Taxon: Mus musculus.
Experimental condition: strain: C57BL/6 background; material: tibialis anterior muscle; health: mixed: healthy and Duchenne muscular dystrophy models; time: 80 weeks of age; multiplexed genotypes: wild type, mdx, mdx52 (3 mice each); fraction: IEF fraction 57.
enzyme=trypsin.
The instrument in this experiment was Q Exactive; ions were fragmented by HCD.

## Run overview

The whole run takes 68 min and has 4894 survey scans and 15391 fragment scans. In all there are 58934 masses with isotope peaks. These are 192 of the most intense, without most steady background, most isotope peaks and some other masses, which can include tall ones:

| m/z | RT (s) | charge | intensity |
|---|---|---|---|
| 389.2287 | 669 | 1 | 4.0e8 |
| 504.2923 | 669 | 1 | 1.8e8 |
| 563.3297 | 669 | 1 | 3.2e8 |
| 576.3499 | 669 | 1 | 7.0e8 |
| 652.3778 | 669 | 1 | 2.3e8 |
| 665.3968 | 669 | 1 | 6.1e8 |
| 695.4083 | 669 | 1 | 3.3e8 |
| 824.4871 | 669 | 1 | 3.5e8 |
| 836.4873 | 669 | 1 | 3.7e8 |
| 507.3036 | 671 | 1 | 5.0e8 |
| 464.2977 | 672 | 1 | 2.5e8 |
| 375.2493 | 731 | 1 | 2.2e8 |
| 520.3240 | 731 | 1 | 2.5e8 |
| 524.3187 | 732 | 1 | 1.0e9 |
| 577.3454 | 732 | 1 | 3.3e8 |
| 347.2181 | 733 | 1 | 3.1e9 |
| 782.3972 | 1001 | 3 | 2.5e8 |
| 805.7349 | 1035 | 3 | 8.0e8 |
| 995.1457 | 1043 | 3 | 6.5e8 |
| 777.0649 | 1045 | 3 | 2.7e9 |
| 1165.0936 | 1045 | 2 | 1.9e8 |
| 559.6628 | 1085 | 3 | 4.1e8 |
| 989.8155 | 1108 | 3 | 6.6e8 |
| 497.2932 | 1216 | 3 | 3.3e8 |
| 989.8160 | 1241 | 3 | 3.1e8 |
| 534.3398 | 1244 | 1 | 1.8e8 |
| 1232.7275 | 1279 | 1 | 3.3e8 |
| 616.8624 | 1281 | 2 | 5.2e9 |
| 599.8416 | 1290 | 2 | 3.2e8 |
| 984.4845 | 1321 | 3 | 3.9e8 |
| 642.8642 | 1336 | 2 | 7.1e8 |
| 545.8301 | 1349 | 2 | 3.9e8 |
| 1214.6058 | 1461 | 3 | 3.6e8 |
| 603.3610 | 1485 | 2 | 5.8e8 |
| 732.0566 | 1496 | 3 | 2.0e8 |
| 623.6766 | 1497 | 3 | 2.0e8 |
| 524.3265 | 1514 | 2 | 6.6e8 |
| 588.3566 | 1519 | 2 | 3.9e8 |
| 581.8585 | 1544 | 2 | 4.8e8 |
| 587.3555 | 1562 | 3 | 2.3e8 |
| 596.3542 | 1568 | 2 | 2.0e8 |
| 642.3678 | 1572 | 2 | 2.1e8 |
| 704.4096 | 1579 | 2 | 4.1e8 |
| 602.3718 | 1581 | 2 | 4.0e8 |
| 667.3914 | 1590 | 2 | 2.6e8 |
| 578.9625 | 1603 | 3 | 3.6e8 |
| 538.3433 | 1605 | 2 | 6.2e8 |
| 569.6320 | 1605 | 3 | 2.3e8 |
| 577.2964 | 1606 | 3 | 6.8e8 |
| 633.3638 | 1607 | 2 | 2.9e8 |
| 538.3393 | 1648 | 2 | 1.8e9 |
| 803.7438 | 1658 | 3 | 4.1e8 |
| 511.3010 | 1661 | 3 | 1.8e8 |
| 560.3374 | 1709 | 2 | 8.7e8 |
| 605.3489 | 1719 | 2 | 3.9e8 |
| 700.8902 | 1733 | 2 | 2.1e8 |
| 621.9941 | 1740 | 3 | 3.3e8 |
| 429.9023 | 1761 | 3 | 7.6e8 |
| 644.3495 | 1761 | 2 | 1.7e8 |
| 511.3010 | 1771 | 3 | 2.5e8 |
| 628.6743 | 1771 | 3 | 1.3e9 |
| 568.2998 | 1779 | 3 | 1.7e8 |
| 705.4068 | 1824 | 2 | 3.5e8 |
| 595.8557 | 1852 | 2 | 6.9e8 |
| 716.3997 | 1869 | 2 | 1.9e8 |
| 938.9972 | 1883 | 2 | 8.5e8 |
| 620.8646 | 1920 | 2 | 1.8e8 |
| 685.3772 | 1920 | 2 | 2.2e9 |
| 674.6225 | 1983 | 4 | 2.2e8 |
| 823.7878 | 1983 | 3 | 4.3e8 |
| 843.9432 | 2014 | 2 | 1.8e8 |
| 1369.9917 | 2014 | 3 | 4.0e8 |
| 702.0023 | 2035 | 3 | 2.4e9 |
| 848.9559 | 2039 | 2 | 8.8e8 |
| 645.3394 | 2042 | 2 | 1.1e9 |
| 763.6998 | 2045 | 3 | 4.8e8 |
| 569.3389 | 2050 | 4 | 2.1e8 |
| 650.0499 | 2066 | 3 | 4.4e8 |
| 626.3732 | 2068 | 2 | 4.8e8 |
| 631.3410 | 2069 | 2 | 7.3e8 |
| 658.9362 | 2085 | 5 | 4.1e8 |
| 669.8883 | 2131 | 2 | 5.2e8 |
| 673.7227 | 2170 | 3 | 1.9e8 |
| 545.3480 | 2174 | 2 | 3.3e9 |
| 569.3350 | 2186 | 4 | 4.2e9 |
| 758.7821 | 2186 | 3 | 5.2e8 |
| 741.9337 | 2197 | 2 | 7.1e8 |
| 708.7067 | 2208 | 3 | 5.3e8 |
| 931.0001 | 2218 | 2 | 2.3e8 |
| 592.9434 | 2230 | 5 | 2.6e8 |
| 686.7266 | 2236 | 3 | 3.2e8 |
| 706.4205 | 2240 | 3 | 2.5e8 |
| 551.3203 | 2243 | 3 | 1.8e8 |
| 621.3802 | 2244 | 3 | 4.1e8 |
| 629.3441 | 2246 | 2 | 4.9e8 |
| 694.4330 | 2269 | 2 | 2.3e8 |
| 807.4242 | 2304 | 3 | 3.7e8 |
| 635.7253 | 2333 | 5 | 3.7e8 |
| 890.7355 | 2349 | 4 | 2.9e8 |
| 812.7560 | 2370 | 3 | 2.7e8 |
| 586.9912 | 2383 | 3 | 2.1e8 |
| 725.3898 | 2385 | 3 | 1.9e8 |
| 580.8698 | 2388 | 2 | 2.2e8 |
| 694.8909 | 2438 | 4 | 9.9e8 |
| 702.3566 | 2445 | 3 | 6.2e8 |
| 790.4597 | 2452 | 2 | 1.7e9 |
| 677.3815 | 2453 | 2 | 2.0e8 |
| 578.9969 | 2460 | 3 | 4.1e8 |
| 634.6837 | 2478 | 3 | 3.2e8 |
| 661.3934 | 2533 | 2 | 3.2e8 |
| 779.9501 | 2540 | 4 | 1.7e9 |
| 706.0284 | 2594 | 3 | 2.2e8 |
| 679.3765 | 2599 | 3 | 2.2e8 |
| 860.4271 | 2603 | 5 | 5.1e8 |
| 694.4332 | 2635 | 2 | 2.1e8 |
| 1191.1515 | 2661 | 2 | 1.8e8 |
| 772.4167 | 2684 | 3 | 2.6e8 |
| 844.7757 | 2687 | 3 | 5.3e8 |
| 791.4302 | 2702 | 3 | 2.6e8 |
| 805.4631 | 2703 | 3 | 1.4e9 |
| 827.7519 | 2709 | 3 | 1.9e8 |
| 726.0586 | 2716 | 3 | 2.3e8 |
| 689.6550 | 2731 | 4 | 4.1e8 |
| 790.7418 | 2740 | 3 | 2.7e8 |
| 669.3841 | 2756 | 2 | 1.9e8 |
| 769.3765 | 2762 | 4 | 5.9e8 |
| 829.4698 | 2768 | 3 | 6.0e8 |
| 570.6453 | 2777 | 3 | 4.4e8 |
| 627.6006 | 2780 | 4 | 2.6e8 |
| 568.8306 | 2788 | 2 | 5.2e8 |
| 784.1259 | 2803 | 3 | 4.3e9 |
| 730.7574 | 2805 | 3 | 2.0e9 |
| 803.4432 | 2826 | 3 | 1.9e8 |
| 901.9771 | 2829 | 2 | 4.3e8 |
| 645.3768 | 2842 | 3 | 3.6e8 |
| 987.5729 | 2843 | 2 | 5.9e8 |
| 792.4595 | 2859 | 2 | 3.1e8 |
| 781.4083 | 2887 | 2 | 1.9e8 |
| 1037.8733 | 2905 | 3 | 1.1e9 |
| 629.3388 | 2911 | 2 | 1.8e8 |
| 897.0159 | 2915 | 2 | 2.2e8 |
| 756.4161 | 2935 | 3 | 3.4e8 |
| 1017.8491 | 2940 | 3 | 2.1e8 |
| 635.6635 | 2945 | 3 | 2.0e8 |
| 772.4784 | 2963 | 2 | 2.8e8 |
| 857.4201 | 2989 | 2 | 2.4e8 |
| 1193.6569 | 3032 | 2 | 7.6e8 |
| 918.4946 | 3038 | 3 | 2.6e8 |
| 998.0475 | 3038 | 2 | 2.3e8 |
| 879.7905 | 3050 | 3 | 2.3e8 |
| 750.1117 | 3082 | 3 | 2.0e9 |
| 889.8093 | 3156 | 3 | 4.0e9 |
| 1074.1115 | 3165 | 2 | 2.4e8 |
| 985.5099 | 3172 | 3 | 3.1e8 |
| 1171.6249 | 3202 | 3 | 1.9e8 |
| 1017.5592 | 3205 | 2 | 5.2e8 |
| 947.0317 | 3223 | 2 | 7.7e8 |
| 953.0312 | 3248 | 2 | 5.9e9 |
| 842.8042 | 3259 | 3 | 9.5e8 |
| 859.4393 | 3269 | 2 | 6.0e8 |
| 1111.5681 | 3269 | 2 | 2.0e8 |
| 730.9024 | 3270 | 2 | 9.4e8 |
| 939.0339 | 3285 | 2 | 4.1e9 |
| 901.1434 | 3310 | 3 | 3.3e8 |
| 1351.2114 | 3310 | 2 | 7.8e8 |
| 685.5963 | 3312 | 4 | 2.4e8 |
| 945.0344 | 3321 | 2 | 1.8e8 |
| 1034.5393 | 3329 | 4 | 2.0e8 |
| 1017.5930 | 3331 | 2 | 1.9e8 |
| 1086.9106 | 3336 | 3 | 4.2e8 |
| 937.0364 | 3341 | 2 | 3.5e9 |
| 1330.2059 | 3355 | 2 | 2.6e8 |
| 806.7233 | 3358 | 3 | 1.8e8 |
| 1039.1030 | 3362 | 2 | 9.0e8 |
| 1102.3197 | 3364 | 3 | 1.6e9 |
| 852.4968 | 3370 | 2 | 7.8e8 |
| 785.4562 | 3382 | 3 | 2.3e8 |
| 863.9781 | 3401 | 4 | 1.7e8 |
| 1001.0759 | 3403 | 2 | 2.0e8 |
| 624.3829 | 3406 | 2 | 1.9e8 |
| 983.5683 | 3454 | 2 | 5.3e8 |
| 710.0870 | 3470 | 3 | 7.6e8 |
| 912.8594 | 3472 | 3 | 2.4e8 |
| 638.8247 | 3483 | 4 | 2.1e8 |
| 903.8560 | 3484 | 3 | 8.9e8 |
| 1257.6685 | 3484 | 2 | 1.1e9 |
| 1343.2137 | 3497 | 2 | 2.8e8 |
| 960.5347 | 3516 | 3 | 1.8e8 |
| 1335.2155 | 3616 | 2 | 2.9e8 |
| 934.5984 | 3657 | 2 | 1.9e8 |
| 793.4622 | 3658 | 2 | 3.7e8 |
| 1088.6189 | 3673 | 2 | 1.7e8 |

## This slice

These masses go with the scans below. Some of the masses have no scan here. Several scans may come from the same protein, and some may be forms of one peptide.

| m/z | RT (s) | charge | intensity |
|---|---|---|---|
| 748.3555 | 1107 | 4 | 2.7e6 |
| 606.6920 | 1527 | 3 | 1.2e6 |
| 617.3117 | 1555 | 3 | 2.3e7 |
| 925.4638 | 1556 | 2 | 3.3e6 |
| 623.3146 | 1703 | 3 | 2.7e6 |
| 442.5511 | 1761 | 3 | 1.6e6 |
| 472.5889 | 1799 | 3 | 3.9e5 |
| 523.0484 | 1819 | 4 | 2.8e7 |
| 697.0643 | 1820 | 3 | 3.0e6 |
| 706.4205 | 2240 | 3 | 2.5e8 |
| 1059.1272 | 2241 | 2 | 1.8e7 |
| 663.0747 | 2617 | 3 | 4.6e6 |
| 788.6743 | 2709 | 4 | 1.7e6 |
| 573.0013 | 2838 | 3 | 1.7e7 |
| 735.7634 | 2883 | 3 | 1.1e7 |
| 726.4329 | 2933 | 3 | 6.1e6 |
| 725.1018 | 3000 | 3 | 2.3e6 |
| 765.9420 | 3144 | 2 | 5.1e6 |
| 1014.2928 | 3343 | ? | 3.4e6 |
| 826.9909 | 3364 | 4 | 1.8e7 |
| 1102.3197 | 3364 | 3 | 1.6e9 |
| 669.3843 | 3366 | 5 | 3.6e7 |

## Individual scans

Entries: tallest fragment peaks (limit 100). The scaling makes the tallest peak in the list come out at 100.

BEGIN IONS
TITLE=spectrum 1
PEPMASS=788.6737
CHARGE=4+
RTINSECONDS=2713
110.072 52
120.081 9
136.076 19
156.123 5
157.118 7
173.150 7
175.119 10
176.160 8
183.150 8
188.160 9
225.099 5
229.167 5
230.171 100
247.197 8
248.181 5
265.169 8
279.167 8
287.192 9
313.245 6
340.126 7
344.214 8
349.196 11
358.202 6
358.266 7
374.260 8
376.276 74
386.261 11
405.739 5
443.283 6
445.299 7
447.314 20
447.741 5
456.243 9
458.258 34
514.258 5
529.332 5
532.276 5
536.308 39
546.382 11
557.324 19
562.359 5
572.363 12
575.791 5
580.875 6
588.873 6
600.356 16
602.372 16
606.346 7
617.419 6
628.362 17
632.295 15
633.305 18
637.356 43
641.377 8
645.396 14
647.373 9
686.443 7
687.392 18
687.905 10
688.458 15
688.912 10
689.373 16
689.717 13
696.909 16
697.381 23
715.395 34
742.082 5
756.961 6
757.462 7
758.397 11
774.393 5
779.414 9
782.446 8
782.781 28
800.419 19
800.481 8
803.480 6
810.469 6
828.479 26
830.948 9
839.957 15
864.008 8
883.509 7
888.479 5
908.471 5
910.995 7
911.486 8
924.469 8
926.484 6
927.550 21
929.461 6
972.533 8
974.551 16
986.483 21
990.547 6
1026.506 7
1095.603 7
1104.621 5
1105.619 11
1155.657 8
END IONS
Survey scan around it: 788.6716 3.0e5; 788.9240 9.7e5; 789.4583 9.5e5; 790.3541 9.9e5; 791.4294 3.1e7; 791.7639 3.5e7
Matches:
1. [TMT6plex]-NNVASLVIN[Deamidated]K[TMT6plex]VDHSDVGEYTC[Carbamidomethyl]K[TMT6plex] at M+1 - 0.90
Source protein: Titin (Ttn, A2ASS6)
Identified fragments:
  376.28 y1+
  536.31 y2+
  637.36 y3+
  800.42 y4+
  929.46 y5+
  986.48 y6+
  344.21 b1+
  458.26 b2+
  557.32 b3+
  628.36 b4+
  715.40 b5+
  828.48 b6+
  927.55 b7+
  1155.66 b9+
  756.96 b10++
  864.01 b12++
  358.27 y1-H2O+
  697.38 b5-H2O+
  810.47 b6-H2O+
  529.33 a3+
  800.48 a6+
  340.13 DHS internal
  572.36 N[Deamidated]K[TMT6plex]V internal
  687.39 N[Deamidated]K[TMT6plex]VD internal
  110.07 immonium H
  136.08 immonium Y
  230.17 whole tag
  757.46 b10++ 13C

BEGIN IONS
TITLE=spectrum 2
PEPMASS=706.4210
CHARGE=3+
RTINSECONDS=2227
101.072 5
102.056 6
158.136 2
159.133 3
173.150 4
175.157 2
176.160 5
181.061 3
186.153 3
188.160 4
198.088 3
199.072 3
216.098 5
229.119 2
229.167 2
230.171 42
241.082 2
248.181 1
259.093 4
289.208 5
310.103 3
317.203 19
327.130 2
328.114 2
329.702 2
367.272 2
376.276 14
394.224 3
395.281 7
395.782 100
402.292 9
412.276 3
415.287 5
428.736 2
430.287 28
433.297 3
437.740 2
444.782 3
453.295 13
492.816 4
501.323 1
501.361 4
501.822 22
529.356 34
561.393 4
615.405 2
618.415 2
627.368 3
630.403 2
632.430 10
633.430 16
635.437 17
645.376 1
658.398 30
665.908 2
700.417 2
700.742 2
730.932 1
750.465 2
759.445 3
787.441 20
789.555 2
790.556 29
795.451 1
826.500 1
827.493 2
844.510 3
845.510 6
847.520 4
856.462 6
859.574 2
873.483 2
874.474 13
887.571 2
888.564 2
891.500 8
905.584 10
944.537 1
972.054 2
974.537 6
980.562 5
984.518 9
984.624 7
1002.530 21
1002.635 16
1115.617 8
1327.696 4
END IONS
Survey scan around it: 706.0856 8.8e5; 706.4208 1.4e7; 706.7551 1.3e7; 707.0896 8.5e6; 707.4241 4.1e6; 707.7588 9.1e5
Matches:
1. [TMT6plex]-SLVEESQLPDGK[TMT6plex]K[TMT6plex] - 0.99
Source protein: Titin (Ttn, A2ASS6)
Identified fragments:
  376.28 y1+
  367.27 y2++
  790.56 y3+
  395.78 y3++
  905.58 y4+
  453.30 y4++
  1002.64 y5+
  501.82 y5++
  665.91 y8++
  317.20 b1+
  430.29 b2+
  529.36 b3+
  658.40 b4+
  787.44 b5+
  874.47 b6+
  1002.53 b7+
  1115.62 b8+
  1327.70 b10+
  887.57 y4-H2O+
  888.56 y4-NH3+
  444.78 y4-NH3++
  984.62 y5-H2O+
  492.82 y5-H2O++
  412.28 b2-H2O+
  856.46 b6-H2O+
  984.52 b7-H2O+
  289.21 a1+
  402.29 a2+
  501.36 a3+
  630.40 a4+
  759.45 a5+
  974.54 a7+
  700.42 precursor-H2O+++
  700.74 precursor-NH3+++
  198.09 SQ-H2O internal
  216.10 SQ internal
  229.12 VE internal
  241.08 EE-H2O internal
  259.09 EE internal
  415.29 GK[TMT6plex] internal
  627.37 PDGK[TMT6plex] internal
  101.07 immonium Q
  102.06 immonium E
  230.17 whole tag

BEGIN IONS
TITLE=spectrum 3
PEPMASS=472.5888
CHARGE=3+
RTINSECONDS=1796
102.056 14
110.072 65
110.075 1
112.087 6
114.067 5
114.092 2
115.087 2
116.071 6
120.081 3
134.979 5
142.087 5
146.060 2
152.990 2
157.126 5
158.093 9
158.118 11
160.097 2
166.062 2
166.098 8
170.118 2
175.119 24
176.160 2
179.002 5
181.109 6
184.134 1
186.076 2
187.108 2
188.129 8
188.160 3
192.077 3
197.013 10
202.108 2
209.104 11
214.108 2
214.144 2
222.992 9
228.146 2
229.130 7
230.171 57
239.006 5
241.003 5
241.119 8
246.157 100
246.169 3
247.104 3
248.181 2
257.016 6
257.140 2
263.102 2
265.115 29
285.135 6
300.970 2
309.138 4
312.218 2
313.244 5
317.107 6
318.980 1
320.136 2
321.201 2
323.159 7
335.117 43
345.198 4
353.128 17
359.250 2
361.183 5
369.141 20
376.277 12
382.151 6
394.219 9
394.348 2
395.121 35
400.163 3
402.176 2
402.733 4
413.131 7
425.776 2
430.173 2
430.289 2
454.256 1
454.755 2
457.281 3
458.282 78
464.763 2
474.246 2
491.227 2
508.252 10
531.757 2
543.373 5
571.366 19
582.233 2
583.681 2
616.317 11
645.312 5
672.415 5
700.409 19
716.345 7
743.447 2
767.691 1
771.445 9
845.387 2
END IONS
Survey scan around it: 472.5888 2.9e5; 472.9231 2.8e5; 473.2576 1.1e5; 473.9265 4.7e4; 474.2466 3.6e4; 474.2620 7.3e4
Matches:
1. [TMT6plex]-K[Succinyl]IEAHFDAR - 0.90
Source protein: Titin (Ttn, A2ASS6)
Identified fragments:
  175.12 y1+
  246.16 y2+
  361.18 y3+
  508.25 y4+
  645.31 y5+
  323.16 y5++
  716.35 y6+
  845.39 y7+
  458.28 b1+
  571.37 b2+
  700.41 b3+
  771.45 b4+
  454.76 b5++
  158.09 y1-NH3+
  228.15 y2-H2O+
  229.13 y2-NH3+
  491.23 y4-NH3+
  430.29 a1+
  543.37 a2+
  672.42 a3+
  743.45 a4+
  181.11 AH-CO internal
  209.10 AH internal
  257.14 HF-CO internal
  263.10 FD internal
  285.14 HF internal
  400.16 HFD internal
  102.06 immonium E
  110.07 immonium H
  112.09 immonium R-NH3
  120.08 immonium F
  230.17 whole tag

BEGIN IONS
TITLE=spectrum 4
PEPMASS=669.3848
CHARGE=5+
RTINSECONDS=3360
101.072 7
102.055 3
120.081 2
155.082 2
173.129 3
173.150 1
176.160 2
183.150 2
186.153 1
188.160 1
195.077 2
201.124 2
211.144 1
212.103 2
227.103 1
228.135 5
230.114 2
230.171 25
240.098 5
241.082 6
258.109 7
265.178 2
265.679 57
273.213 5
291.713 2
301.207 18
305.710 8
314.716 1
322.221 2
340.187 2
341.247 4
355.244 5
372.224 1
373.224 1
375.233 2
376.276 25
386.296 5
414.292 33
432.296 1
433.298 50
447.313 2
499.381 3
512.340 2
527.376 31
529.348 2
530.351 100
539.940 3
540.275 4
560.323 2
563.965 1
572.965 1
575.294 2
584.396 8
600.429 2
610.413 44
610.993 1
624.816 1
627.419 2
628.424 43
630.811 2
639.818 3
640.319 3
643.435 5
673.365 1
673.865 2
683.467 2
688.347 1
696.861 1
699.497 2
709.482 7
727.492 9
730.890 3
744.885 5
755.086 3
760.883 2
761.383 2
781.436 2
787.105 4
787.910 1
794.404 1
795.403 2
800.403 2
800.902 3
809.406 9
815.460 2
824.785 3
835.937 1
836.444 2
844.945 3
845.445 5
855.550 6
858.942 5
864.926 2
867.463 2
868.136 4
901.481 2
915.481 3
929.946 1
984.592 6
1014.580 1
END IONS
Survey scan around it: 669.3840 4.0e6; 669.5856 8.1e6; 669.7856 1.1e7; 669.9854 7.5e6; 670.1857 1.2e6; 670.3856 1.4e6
Matches:
1. [TMT6plex]-ALLTVQEPPSFVK[TMT6plex]EPEPLEVLPGK[TMT6plex], carrying a calcium ion in place of two protons (+37.947 Da) at an undetermined site - 0.90
Source protein: Titin (Ttn, A2ASS6)
Identified fragments:
  376.28 y1+
  433.30 y2+
  530.35 y3+
  265.68 y3++
  643.44 y4+
  322.22 y4++
  560.32 y8++
  673.37 y10++
  787.11 y17+++
  301.21 b1+
  414.29 b2+
  527.38 b3+
  628.42 b4+
  727.49 b5+
  855.55 b6+
  984.59 b7+
  512.34 y3-H2O+
  610.41 b4-H2O+
  709.48 b5-H2O+
  273.21 a1+
  386.30 a2+
  499.38 a3+
  600.43 a4+
  699.50 a5+
  155.08 PG internal
  173.13 TV-CO internal
  183.15 PL-CO internal
  201.12 TV internal
  211.14 PL internal
  227.10 EP internal
  228.14 VQ internal
  230.11 QE-CO internal
  240.10 QE-H2O internal
  258.11 QE internal
  340.19 EPL internal
  101.07 immonium Q
  102.06 immonium E
  120.08 immonium F
  230.17 whole tag
  673.87 y10++ 13C

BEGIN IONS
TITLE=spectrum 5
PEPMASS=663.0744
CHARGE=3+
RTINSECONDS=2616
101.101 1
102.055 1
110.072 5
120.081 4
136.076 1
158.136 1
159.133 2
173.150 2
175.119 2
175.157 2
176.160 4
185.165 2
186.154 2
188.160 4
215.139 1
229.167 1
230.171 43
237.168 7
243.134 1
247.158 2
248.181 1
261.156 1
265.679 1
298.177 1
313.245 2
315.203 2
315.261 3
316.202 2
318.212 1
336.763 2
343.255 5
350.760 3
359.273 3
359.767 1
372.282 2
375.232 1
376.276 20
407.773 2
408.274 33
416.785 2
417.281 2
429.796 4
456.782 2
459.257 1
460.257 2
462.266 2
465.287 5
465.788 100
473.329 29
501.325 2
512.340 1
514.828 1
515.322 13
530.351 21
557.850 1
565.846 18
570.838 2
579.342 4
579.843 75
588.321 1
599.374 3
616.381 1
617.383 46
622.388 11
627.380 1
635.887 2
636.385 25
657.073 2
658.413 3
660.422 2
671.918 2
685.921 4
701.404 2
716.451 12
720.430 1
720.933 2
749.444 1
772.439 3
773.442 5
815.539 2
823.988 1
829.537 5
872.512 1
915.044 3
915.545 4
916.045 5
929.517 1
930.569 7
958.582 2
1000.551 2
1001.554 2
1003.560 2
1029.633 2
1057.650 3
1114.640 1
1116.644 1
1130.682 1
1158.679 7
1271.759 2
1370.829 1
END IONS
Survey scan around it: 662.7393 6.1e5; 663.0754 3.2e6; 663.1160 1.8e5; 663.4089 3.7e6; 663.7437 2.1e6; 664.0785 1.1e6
Matches:
1. [TMT6plex]-LK[TMT6plex]DDVELVSGPK[TMT6plex] - 0.99
Source protein: Titin (Ttn, A2ASS6)
Identified fragments:
  376.28 y1+
  473.33 y2+
  237.17 y2++
  530.35 y3+
  265.68 y3++
  617.38 y4+
  716.45 y5+
  829.54 y6+
  958.58 y7+
  1057.65 y8+
  343.26 b1+
  350.76 b2++
  815.54 b3+
  408.27 b3++
  930.57 b4+
  465.79 b4++
  1029.63 b5+
  515.32 b5++
  1158.68 b6+
  579.84 b6++
  1271.76 b7+
  636.39 b7++
  1370.83 b8+
  685.92 b8++
  512.34 y3-H2O+
  599.37 y4-H2O+
  456.78 b4-H2O++
  570.84 b6-H2O++
  627.38 b7-H2O++
  720.43 b9-H2O++
  315.26 a1+
  1130.68 a6+
  657.07 precursor-H2O+++
  215.14 EL-CO internal
  243.13 EL internal
  588.32 K[TMT6plex]DD internal
  102.06 immonium E
  230.17 whole tag
  720.93 b9-H2O++ 13C

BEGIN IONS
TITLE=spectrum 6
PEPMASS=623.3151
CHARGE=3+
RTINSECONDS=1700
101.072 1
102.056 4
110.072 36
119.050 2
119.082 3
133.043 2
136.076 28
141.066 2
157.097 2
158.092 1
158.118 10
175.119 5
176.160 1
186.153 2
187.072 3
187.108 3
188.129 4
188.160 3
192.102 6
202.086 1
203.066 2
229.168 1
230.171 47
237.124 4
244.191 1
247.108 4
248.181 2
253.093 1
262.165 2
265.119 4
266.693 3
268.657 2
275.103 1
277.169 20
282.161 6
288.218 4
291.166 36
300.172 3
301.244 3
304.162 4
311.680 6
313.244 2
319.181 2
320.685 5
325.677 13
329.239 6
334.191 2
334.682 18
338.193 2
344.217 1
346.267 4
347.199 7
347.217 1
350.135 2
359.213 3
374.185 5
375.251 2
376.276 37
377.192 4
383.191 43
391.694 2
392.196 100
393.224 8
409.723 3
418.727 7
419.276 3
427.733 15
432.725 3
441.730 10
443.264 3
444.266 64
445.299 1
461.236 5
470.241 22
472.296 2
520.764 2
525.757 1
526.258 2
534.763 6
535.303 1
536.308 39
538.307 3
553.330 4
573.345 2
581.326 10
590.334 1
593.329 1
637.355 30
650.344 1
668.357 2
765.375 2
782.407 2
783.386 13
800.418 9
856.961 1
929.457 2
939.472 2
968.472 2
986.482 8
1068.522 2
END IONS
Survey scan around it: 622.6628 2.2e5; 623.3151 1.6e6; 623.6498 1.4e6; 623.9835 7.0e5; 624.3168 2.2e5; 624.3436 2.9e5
Matches:
1. [TMT6plex]-VDHSDVGEYTC[Carbamidomethyl]K[TMT6plex] - 0.99
Source protein: Titin (Ttn, A2ASS6)
Identified fragments:
  376.28 y1+
  536.31 y2+
  268.66 y2++
  637.36 y3+
  319.18 y3++
  800.42 y4+
  929.46 y5+
  986.48 y6+
  329.24 b1+
  444.27 b2+
  581.33 b3+
  291.17 b3++
  668.36 b4+
  334.68 b4++
  783.39 b5+
  392.20 b5++
  441.73 b6++
  939.47 b7+
  470.24 b7++
  1068.52 b8+
  534.76 b8++
  782.41 y4-H2O+
  968.47 y6-H2O+
  282.16 b3-H2O++
  650.34 b4-H2O+
  325.68 b4-H2O++
  765.38 b5-H2O+
  383.19 b5-H2O++
  432.73 b6-H2O++
  461.24 b7-H2O++
  525.76 b8-H2O++
  301.24 a1+
  553.33 a3+
  157.10 VG internal
  187.07 GE internal
  203.07 SD internal
  237.12 YT-CO internal
  247.11 YT-H2O internal
  253.09 DH internal
  265.12 YT internal
  350.14 GEY internal
  102.06 immonium E
  110.07 immonium H
  133.04 immonium C(cam)
  136.08 immonium Y
  230.17 whole tag

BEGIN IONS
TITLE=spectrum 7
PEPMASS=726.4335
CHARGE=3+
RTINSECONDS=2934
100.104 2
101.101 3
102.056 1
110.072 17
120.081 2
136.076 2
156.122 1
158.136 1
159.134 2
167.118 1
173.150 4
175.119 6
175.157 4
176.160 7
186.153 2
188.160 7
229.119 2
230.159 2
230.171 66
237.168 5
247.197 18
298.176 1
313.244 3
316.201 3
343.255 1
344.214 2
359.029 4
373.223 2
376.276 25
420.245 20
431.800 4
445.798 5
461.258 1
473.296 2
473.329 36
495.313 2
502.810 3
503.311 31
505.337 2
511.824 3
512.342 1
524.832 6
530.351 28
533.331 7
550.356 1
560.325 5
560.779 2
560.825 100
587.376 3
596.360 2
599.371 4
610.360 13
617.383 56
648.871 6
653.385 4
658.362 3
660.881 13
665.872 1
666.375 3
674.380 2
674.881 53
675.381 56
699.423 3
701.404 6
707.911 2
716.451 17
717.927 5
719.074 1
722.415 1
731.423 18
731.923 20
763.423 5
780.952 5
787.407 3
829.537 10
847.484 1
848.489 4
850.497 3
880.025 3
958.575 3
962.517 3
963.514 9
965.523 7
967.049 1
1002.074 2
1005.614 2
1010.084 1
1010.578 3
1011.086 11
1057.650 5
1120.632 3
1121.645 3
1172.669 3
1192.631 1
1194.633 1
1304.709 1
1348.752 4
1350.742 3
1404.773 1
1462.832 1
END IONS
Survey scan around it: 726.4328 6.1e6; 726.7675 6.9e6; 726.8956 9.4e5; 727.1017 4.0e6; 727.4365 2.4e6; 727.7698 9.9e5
Against scan 5, the neutral mass is about 190.08 Da heavier. Shared peaks include that scan's y2+, y2++, y3+, y4+, y5+, y6+, y7+ and y8+. Moved by the same mass, divided by the ion's charge: scan 5's b1+ to 533.33 (b2+ here), b2++ to 445.80 (b3++ here), b3+ to 1005.61 (b4+ here), b3++ to 503.31 (b4++ here), b4+ to 1120.63 (b5+ here).
Matches:
1. [TMT6plex]-W[Trp->Kynurenin]LK[TMT6plex]DDVELVSGPK[TMT6plex] - 0.90
Source protein: Titin (Ttn, A2ASS6)
Identified fragments:
  376.28 y1+
  473.33 y2+
  237.17 y2++
  530.35 y3+
  617.38 y4+
  716.45 y5+
  829.54 y6+
  958.58 y7+
  1057.65 y8+
  1172.67 y9+
  420.25 b1+
  533.33 b2+
  445.80 b3++
  1005.61 b4+
  503.31 b4++
  1120.63 b5+
  560.83 b5++
  610.36 b6++
  1348.75 b7+
  674.88 b7++
  731.42 b8++
  780.95 b9++
  512.34 y3-H2O+
  599.37 y4-H2O+
  699.42 y5-NH3+
  665.87 b7-H2O++
  722.42 b8-H2O++
  505.34 a2+
  229.12 VE internal
  473.30 K[TMT6plex]D internal
  701.40 LK[TMT6plex]DD internal
  102.06 immonium E
  230.17 whole tag
  675.38 b7++ 13C
  731.92 b8++ 13C
  1121.65 b5+ 13C

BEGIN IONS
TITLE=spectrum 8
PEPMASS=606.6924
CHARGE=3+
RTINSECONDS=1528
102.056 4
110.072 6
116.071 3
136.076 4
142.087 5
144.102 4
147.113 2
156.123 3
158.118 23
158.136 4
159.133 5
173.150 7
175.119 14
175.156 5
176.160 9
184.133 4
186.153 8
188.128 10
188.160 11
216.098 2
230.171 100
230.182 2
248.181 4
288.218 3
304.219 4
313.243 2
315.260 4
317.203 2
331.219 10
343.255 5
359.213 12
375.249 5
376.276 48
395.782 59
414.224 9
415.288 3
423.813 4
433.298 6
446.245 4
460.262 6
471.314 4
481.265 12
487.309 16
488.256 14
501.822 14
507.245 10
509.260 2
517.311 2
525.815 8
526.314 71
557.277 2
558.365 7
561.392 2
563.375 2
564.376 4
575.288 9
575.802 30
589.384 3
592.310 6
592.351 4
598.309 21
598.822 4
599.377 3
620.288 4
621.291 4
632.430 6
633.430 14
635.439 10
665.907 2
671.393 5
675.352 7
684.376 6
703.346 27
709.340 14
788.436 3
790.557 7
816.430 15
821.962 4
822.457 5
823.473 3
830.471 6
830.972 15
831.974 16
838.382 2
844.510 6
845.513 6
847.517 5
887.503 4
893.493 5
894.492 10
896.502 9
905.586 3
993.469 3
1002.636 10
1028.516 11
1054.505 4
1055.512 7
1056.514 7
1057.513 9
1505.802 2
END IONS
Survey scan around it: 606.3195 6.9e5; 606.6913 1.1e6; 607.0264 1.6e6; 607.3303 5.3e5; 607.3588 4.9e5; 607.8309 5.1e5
Compared with scan 2, this peptide measures about 299.19 Da lighter. The peaks in common include that scan's y1+, y3+, y3++, y4+, y5+, y5++ and y8++. Moved by the same mass: that scan's b4+ to 359.21 (b1+ here), b5+ to 488.26 (b2+ here), b6+ to 575.29 (b3+ here), b7+ to 703.35 (b4+ here), b8+ to 816.43 (b5+ here).
Matches:
1. [TMT6plex]-EESQLPDGK[TMT6plex]K[TMT6plex] - 0.98
Source protein: Titin (Ttn, A2ASS6)
Identified fragments:
  376.28 y1+
  790.56 y3+
  395.78 y3++
  905.59 y4+
  1002.64 y5+
  501.82 y5++
  558.37 y6++
  665.91 y8++
  359.21 b1+
  488.26 b2+
  575.29 b3+
  703.35 b4+
  816.43 b5+
  1028.52 b7+
  557.28 b3-H2O+
  331.22 a1+
  460.26 a2+
  675.35 a4+
  788.44 a5+
  102.06 immonium E
  230.17 whole tag

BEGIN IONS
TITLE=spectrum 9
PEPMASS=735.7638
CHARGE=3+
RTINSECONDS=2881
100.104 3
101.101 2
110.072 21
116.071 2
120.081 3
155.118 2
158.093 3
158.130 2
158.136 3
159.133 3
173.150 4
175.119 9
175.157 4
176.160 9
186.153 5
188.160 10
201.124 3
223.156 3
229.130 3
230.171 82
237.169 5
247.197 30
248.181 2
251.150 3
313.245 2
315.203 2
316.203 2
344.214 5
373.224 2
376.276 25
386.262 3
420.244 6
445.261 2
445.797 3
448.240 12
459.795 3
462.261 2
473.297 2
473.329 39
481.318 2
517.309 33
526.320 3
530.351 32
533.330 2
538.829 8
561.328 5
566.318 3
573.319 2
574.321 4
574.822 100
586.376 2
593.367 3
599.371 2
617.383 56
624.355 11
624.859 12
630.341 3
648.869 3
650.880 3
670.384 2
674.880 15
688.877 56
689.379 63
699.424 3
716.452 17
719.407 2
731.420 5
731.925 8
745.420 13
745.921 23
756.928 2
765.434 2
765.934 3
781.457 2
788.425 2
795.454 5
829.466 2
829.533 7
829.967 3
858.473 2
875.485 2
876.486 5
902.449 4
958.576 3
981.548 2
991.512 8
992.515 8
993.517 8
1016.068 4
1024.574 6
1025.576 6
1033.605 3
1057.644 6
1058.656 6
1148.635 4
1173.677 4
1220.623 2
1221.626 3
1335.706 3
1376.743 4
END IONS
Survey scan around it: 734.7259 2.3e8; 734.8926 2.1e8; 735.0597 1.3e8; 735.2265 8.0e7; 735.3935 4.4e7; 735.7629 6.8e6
Against scan 7, the neutral mass is about 27.99 Da heavier. The peaks in common include scan 7's y2+, y2++, y3+, y4+, y5+, y6+, y7+ and y8+. Shifted by that mass, divided by the ion's charge: scan 7's b1+ to 448.24, b2+ to 561.33, b3++ to 459.80, b4+ to 1033.61, b4++ to 517.31.
Matches:
1. [TMT6plex]-W[Dioxidation]LK[TMT6plex]DDVELVSGPK[TMT6plex] - 0.90
Source protein: Titin (Ttn, A2ASS6)
Identified fragments:
  376.28 y1+
  473.33 y2+
  237.17 y2++
  530.35 y3+
  617.38 y4+
  716.45 y5+
  829.53 y6+
  958.58 y7+
  1057.64 y8+
  448.24 b1+
  561.33 b2+
  459.80 b3++
  1033.61 b4+
  517.31 b4++
  1148.64 b5+
  574.82 b5++
  624.36 b6++
  1376.74 b7+
  688.88 b7++
  745.42 b8++
  599.37 y4-H2O+
  699.42 y5-NH3+
  829.47 b10-H2O++
  858.47 b11-NH3++
  420.24 a1+
  533.33 a2+
  586.38 LK[TMT6plex]D internal
  230.17 whole tag
  624.86 b6++ 13C
  689.38 b7++ 13C
  745.92 b8++ 13C
  1058.66 y8+ 13C

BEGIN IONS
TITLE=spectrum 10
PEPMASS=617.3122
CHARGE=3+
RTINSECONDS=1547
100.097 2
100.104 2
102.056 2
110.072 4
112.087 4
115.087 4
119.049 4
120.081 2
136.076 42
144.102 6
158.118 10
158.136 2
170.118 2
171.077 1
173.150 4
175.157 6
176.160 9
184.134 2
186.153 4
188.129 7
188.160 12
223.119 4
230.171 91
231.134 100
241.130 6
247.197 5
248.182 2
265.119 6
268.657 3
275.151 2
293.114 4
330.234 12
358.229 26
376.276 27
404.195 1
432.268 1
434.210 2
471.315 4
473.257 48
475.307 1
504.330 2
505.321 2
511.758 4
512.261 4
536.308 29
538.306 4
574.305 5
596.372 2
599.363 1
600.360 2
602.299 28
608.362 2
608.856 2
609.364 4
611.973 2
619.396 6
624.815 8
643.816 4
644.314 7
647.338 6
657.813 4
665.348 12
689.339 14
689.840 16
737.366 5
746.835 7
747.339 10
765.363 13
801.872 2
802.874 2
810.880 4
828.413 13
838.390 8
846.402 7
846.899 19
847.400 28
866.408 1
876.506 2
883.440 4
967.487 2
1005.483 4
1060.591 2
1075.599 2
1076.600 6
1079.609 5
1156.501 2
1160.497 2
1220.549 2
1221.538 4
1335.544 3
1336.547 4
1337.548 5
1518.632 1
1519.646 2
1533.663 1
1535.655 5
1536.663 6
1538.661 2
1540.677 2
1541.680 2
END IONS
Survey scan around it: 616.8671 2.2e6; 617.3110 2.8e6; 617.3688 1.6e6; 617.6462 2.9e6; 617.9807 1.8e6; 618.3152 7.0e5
Matches:
1. [TMT6plex]-QDEYTRYEC[Carbamidomethyl]K[TMT6plex] - 0.99
Source protein: Titin (Ttn, A2ASS6)
Identified fragments:
  376.28 y1+
  536.31 y2+
  268.66 y2++
  665.35 y3+
  828.41 y4+
  624.82 y7++
  689.34 y8++
  358.23 b1+
  473.26 b2+
  602.30 b3+
  765.36 b4+
  866.41 b5+
  511.76 b6++
  657.81 b8++
  647.34 y3-H2O+
  967.49 y5-NH3+
  1005.48 b6-NH3+
  330.23 a1+
  574.31 a3+
  737.37 a4+
  102.06 immonium E
  112.09 immonium R-NH3
  136.08 immonium Y
  230.17 whole tag
  512.26 b6++ 13C
  689.84 y8++ 13C

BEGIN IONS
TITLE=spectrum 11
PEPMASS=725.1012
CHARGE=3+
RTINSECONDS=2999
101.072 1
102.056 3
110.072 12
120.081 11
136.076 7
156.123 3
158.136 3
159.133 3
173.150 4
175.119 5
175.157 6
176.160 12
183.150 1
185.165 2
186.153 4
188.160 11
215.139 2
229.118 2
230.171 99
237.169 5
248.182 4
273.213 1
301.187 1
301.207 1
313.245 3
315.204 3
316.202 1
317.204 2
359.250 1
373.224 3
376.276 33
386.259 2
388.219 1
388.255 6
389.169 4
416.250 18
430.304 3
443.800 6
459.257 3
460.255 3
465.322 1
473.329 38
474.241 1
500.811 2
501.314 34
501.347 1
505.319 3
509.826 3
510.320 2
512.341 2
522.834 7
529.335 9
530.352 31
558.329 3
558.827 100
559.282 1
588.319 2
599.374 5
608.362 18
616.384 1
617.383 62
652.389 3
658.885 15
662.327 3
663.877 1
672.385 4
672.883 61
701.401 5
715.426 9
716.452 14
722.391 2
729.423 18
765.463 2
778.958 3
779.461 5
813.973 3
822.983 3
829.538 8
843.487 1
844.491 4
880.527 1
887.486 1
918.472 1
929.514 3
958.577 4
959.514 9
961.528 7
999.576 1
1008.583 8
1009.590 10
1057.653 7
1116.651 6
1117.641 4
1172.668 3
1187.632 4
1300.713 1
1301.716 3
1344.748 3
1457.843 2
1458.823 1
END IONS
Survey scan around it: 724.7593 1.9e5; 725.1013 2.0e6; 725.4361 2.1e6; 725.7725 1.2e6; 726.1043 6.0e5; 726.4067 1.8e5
Compared with scan 7, the neutral mass is about 4.00 Da lighter. The peaks in common include that scan's y2++, y3+, y4+, y5+, y6+, y7+, y8+ and y9+. Shifted by that mass, divided by the ion's charge: scan 7's b1+ to 416.25, b2+ to 529.34, b3++ to 443.80, b4++ to 501.31, b5+ to 1116.65.
Matches:
1. [TMT6plex]-WLK[TMT6plex]DDVELVSGPK[TMT6plex] - 0.99
Source protein: Titin (Ttn, A2ASS6)
Identified fragments:
  376.28 y1+
  473.33 y2+
  237.17 y2++
  530.35 y3+
  617.38 y4+
  716.45 y5+
  829.54 y6+
  958.58 y7+
  1057.65 y8+
  1172.67 y9+
  822.98 y11++
  416.25 b1+
  529.34 b2+
  443.80 b3++
  501.31 b4++
  1116.65 b5+
  558.83 b5++
  608.36 b6++
  1344.75 b7+
  672.88 b7++
  1457.84 b8+
  729.42 b8++
  778.96 b9++
  359.25 y1-NH3+
  512.34 y3-H2O+
  599.37 y4-H2O+
  663.88 b7-H2O++
  388.26 a1+
  229.12 VE internal
  588.32 K[TMT6plex]DD internal
  701.40 LK[TMT6plex]DD internal
  102.06 immonium E
  230.17 whole tag

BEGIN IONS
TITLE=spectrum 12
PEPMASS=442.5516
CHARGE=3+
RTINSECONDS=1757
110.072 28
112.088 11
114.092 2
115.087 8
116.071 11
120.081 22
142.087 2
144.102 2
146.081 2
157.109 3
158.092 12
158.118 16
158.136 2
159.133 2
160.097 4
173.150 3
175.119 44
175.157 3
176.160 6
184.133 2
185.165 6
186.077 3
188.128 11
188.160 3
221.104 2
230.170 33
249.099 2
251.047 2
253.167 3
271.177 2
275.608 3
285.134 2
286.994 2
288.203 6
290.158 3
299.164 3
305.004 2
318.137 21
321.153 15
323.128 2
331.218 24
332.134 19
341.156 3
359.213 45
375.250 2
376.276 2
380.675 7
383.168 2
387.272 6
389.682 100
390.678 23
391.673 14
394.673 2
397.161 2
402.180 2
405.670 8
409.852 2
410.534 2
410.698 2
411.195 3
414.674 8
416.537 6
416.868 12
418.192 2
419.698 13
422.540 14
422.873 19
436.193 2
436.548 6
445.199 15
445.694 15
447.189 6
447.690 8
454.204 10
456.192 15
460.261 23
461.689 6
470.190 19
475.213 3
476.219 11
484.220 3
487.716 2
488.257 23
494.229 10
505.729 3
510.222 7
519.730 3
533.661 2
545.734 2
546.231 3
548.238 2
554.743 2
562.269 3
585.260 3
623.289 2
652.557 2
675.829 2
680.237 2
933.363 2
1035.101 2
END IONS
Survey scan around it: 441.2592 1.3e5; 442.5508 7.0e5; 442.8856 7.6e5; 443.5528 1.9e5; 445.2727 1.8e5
Matches: no confident match

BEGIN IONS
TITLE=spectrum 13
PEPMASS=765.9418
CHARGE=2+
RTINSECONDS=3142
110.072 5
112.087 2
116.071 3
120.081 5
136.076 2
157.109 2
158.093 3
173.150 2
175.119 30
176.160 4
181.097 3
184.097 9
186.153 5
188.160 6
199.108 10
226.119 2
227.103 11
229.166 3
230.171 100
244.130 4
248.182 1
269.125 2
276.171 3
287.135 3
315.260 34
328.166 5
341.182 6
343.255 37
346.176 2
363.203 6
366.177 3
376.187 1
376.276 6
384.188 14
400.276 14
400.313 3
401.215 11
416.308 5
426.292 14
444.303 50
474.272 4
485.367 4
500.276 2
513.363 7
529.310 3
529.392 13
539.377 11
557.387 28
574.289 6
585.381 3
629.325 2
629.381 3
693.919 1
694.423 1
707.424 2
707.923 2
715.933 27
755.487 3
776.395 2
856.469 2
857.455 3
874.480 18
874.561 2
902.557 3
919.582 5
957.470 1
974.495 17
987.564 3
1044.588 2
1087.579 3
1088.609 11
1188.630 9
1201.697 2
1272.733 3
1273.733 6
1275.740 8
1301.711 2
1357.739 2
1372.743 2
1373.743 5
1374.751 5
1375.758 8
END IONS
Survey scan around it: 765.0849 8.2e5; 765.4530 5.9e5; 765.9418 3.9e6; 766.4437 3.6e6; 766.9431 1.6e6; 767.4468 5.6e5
Matches:
1. [TMT6plex]-ITIPTFK[Succinyl]PER - 0.90
Source protein: Titin (Ttn, A2ASS6)
Identified fragments:
  175.12 y1+
  401.22 y3+
  629.33 y4+
  776.40 y5+
  974.50 y7+
  1087.58 y8+
  1188.63 y9+
  343.26 b1+
  444.30 b2+
  557.39 b3+
  755.49 b5+
  902.56 b6+
  157.11 y1-H2O+
  158.09 y1-NH3+
  287.14 y2-NH3+
  384.19 y3-NH3+
  957.47 y7-NH3+
  426.29 b2-H2O+
  539.38 b3-H2O+
  315.26 a1+
  416.31 a2+
  529.39 a3+
  874.56 a6+
  181.10 PT-H2O internal
  199.11 PT internal
  227.10 PE internal
  328.17 PTF-H2O internal
  346.18 PTF internal
  376.19 FK[Succinyl] internal
  574.29 PTFK[Succinyl] internal
  112.09 immonium R-NH3
  120.08 immonium F
  230.17 whole tag

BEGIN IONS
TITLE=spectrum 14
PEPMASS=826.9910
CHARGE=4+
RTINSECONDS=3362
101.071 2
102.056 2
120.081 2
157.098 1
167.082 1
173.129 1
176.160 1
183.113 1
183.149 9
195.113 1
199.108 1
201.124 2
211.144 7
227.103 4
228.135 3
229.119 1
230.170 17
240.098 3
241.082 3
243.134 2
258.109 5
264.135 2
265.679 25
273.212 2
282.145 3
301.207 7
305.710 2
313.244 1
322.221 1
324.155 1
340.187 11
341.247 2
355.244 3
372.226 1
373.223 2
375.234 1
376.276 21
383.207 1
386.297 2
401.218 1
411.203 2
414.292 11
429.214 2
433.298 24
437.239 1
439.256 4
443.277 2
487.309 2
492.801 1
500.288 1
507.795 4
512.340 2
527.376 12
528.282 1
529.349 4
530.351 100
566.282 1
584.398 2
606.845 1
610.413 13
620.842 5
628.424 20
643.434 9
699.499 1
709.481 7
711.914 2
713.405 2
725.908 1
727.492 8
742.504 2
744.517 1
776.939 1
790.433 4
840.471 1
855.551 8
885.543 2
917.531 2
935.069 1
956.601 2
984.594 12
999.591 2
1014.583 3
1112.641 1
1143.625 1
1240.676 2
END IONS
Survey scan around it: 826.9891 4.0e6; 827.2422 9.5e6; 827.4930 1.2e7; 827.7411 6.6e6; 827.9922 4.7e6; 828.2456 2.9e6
Compared with scan 4, this peptide measures about 37.95 Da lighter. Shared peaks include that scan's b6+, b7+, y1+, y2+, y3+, y3++, y4+ and y4++.
Matches:
1. [TMT6plex]-ALLTVQEPPSFVK[TMT6plex]EPEPLEVLPGK[TMT6plex] - 0.99
Source protein: Titin (Ttn, A2ASS6)
Identified fragments:
  376.28 y1+
  433.30 y2+
  530.35 y3+
  265.68 y3++
  643.43 y4+
  322.22 y4++
  742.50 y5+
  301.21 b1+
  414.29 b2+
  527.38 b3+
  628.42 b4+
  727.49 b5+
  855.55 b6+
  984.59 b7+
  935.07 b13++
  999.59 b14++
  1112.64 b16++
  512.34 y3-H2O+
  610.41 b4-H2O+
  709.48 b5-H2O+
  273.21 a1+
  386.30 a2+
  699.50 a5+
  956.60 a7+
  173.13 TV-CO internal
  183.11 TV-H2O internal
  183.15 PL-CO internal
  195.11 PP internal
  199.11 EP-CO internal
  201.12 TV internal
  211.14 PL internal
  227.10 EP internal
  228.14 VQ internal
  229.12 EV internal
  240.10 QE-H2O internal
  243.13 LE internal
  258.11 QE internal
  264.14 PPS-H2O internal
  282.15 PPS internal
  324.16 EPP internal
  340.19 EPL internal
  429.21 PPSF internal
  437.24 PEPL internal
  439.26 PLEV internal
  487.31 K[TMT6plex]E internal
  528.28 PPSFV internal
  566.28 PEPLE internal
  713.41 K[TMT6plex]EPE internal
  885.54 PPSFVK[TMT6plex] internal
  917.53 PSFVK[TMT6plex]E internal
  101.07 immonium Q
  102.06 immonium E
  120.08 immonium F
  230.17 whole tag

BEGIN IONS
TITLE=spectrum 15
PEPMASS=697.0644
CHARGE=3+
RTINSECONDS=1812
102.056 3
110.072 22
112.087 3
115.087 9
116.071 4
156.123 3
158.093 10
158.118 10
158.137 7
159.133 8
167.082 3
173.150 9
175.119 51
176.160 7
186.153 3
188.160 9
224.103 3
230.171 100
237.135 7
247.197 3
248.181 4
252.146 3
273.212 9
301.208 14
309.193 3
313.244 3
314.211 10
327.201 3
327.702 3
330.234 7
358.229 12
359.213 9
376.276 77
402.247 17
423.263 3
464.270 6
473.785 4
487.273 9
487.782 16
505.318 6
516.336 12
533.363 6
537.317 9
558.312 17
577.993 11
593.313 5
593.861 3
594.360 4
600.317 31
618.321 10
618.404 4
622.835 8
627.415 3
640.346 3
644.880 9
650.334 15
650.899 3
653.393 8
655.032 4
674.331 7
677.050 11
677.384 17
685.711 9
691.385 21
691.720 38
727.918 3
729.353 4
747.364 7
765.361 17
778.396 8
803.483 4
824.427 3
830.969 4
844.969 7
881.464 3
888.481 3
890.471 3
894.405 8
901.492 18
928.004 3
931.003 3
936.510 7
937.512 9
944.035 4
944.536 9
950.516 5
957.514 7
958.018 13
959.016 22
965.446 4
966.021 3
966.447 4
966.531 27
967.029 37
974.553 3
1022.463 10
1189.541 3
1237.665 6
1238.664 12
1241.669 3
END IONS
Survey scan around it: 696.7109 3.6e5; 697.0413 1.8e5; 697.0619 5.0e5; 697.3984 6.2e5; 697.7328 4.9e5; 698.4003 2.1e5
Matches:
1. [TMT6plex]-EK[TMT6plex]EEVIRESENIR - 0.99
Source protein: Titin (Ttn, A2ASS6)
Identified fragments:
  175.12 y1+
  402.25 y3+
  618.32 y5+
  747.36 y6+
  558.31 y9++
  622.84 y10++
  359.21 b1+
  423.26 b3++
  974.55 b4+
  487.78 b4++
  537.32 b5++
  593.86 b6++
  901.49 b11++
  158.09 y1-NH3+
  600.32 y5-H2O+
  729.35 y6-H2O+
  727.92 b8-NH3++
  691.39 precursor-NH3+++
  102.06 immonium E
  112.09 immonium R-NH3
  230.17 whole tag
  594.36 b6++ 13C
  691.72 precursor-NH3+++ 13C

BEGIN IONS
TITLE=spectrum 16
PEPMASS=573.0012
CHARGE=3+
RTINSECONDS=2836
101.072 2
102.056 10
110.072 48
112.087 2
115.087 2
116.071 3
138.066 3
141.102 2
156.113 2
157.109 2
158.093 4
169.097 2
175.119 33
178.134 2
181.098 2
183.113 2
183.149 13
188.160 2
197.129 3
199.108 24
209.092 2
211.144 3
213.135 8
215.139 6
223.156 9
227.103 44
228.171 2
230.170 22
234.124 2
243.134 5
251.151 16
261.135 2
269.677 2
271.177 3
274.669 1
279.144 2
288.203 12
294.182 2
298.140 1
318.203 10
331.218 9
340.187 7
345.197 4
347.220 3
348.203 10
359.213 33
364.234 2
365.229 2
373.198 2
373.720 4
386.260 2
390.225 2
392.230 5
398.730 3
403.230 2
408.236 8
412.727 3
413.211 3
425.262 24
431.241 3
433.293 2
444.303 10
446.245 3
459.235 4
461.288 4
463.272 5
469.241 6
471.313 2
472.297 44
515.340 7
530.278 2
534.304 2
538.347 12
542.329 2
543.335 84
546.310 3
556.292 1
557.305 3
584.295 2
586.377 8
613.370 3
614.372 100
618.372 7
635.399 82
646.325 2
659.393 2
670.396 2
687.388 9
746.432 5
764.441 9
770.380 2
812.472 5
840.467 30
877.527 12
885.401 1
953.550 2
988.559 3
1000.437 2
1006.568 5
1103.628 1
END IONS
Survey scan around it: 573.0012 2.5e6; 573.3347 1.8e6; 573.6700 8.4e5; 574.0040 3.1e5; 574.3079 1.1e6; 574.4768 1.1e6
Matches:
1. [TMT6plex]-EIAAPELEPLHLR - 0.99
Source protein: Titin (Ttn, A2ASS6)
Identified fragments:
  175.12 y1+
  288.20 y2+
  425.26 y3+
  213.14 y3++
  538.35 y4+
  269.68 y4++
  635.40 y5+
  318.20 y5++
  764.44 y6+
  877.53 y7+
  1006.57 y8+
  1103.63 y9+
  359.21 b1+
  472.30 b2+
  543.34 b3+
  614.37 b4+
  840.47 b6+
  953.55 b7+
  157.11 y1-H2O+
  158.09 y1-NH3+
  271.18 y2-NH3+
  408.24 y3-NH3+
  618.37 y5-NH3+
  746.43 y6-H2O+
  373.72 y6-H2O++
  988.56 y8-H2O+
  331.22 a1+
  444.30 a2+
  515.34 a3+
  586.38 a4+
  812.47 a6+
  141.10 AP-CO internal
  169.10 AP internal
  183.15 PL-CO internal
  199.11 PE-CO internal
  209.09 PE-H2O internal
  211.14 PL internal
  215.14 EL-CO internal
  223.16 LH-CO internal
  227.10 PE internal
  243.13 EL internal
  251.15 LH internal
  298.14 APE internal
  340.19 PEL internal
  348.20 PLH internal
  364.23 LHL internal
  461.29 PLHL internal
  102.06 immonium E
  110.07 immonium H
  112.09 immonium R-NH3
  230.17 whole tag

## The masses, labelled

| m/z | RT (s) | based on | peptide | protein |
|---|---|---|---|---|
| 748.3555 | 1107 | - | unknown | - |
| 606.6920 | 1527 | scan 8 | [TMT6plex]-EESQLPDGK[TMT6plex]K[TMT6plex] | Ttn |
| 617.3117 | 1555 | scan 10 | [TMT6plex]-QDEYTRYEC[Carbamidomethyl]K[TMT6plex] | Ttn |
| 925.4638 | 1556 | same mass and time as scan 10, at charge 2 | [TMT6plex]-QDEYTRYEC[Carbamidomethyl]K[TMT6plex] | Ttn |
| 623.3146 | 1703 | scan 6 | [TMT6plex]-VDHSDVGEYTC[Carbamidomethyl]K[TMT6plex] | Ttn |
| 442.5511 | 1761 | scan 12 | unknown | - |
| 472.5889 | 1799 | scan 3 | [TMT6plex]-K[Succinyl]IEAHFDAR | Ttn |
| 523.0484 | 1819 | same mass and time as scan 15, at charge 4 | [TMT6plex]-EK[TMT6plex]EEVIRESENIR | Ttn |
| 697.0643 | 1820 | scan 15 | [TMT6plex]-EK[TMT6plex]EEVIRESENIR | Ttn |
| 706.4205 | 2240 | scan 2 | [TMT6plex]-SLVEESQLPDGK[TMT6plex]K[TMT6plex] | Ttn |
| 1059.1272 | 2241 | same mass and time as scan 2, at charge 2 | [TMT6plex]-SLVEESQLPDGK[TMT6plex]K[TMT6plex] | Ttn |
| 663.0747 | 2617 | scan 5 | [TMT6plex]-LK[TMT6plex]DDVELVSGPK[TMT6plex] | Ttn |
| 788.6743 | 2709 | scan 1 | [TMT6plex]-NNVASLVIN[Deamidated]K[TMT6plex]VDHSDVGEYTC[Carbamidomethyl]K[TMT6plex] at M+1 | Ttn |
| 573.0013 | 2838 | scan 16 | [TMT6plex]-EIAAPELEPLHLR | Ttn |
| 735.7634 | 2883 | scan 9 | [TMT6plex]-W[Dioxidation]LK[TMT6plex]DDVELVSGPK[TMT6plex] | Ttn |
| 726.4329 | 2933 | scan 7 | [TMT6plex]-W[Trp->Kynurenin]LK[TMT6plex]DDVELVSGPK[TMT6plex] | Ttn |
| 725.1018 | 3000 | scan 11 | [TMT6plex]-WLK[TMT6plex]DDVELVSGPK[TMT6plex] | Ttn |
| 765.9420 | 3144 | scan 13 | [TMT6plex]-ITIPTFK[Succinyl]PER | Ttn |
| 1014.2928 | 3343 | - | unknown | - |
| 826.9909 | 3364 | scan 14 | [TMT6plex]-ALLTVQEPPSFVK[TMT6plex]EPEPLEVLPGK[TMT6plex] | Ttn |
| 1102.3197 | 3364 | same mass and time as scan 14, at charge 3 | [TMT6plex]-ALLTVQEPPSFVK[TMT6plex]EPEPLEVLPGK[TMT6plex] | Ttn |
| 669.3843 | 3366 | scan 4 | [TMT6plex]-ALLTVQEPPSFVK[TMT6plex]EPEPLEVLPGK[TMT6plex] with a calcium ion in place of two protons (+37.947 Da); the site is not settled | Ttn |

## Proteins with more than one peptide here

- Scans 1, 2, 3, 4, 5, 6, 7, 8, 9, 10, 11, 13, 14, 15 and 16: 12 peptides of Titin (Ttn, A2ASS6). These scans cover residues 224-232, 1677-1689, 1805-1817, 2065-2074, 6251-6263, 6534-6546, 6773-6796, 7960-7981 and 8207-8216 of its 35213 residues.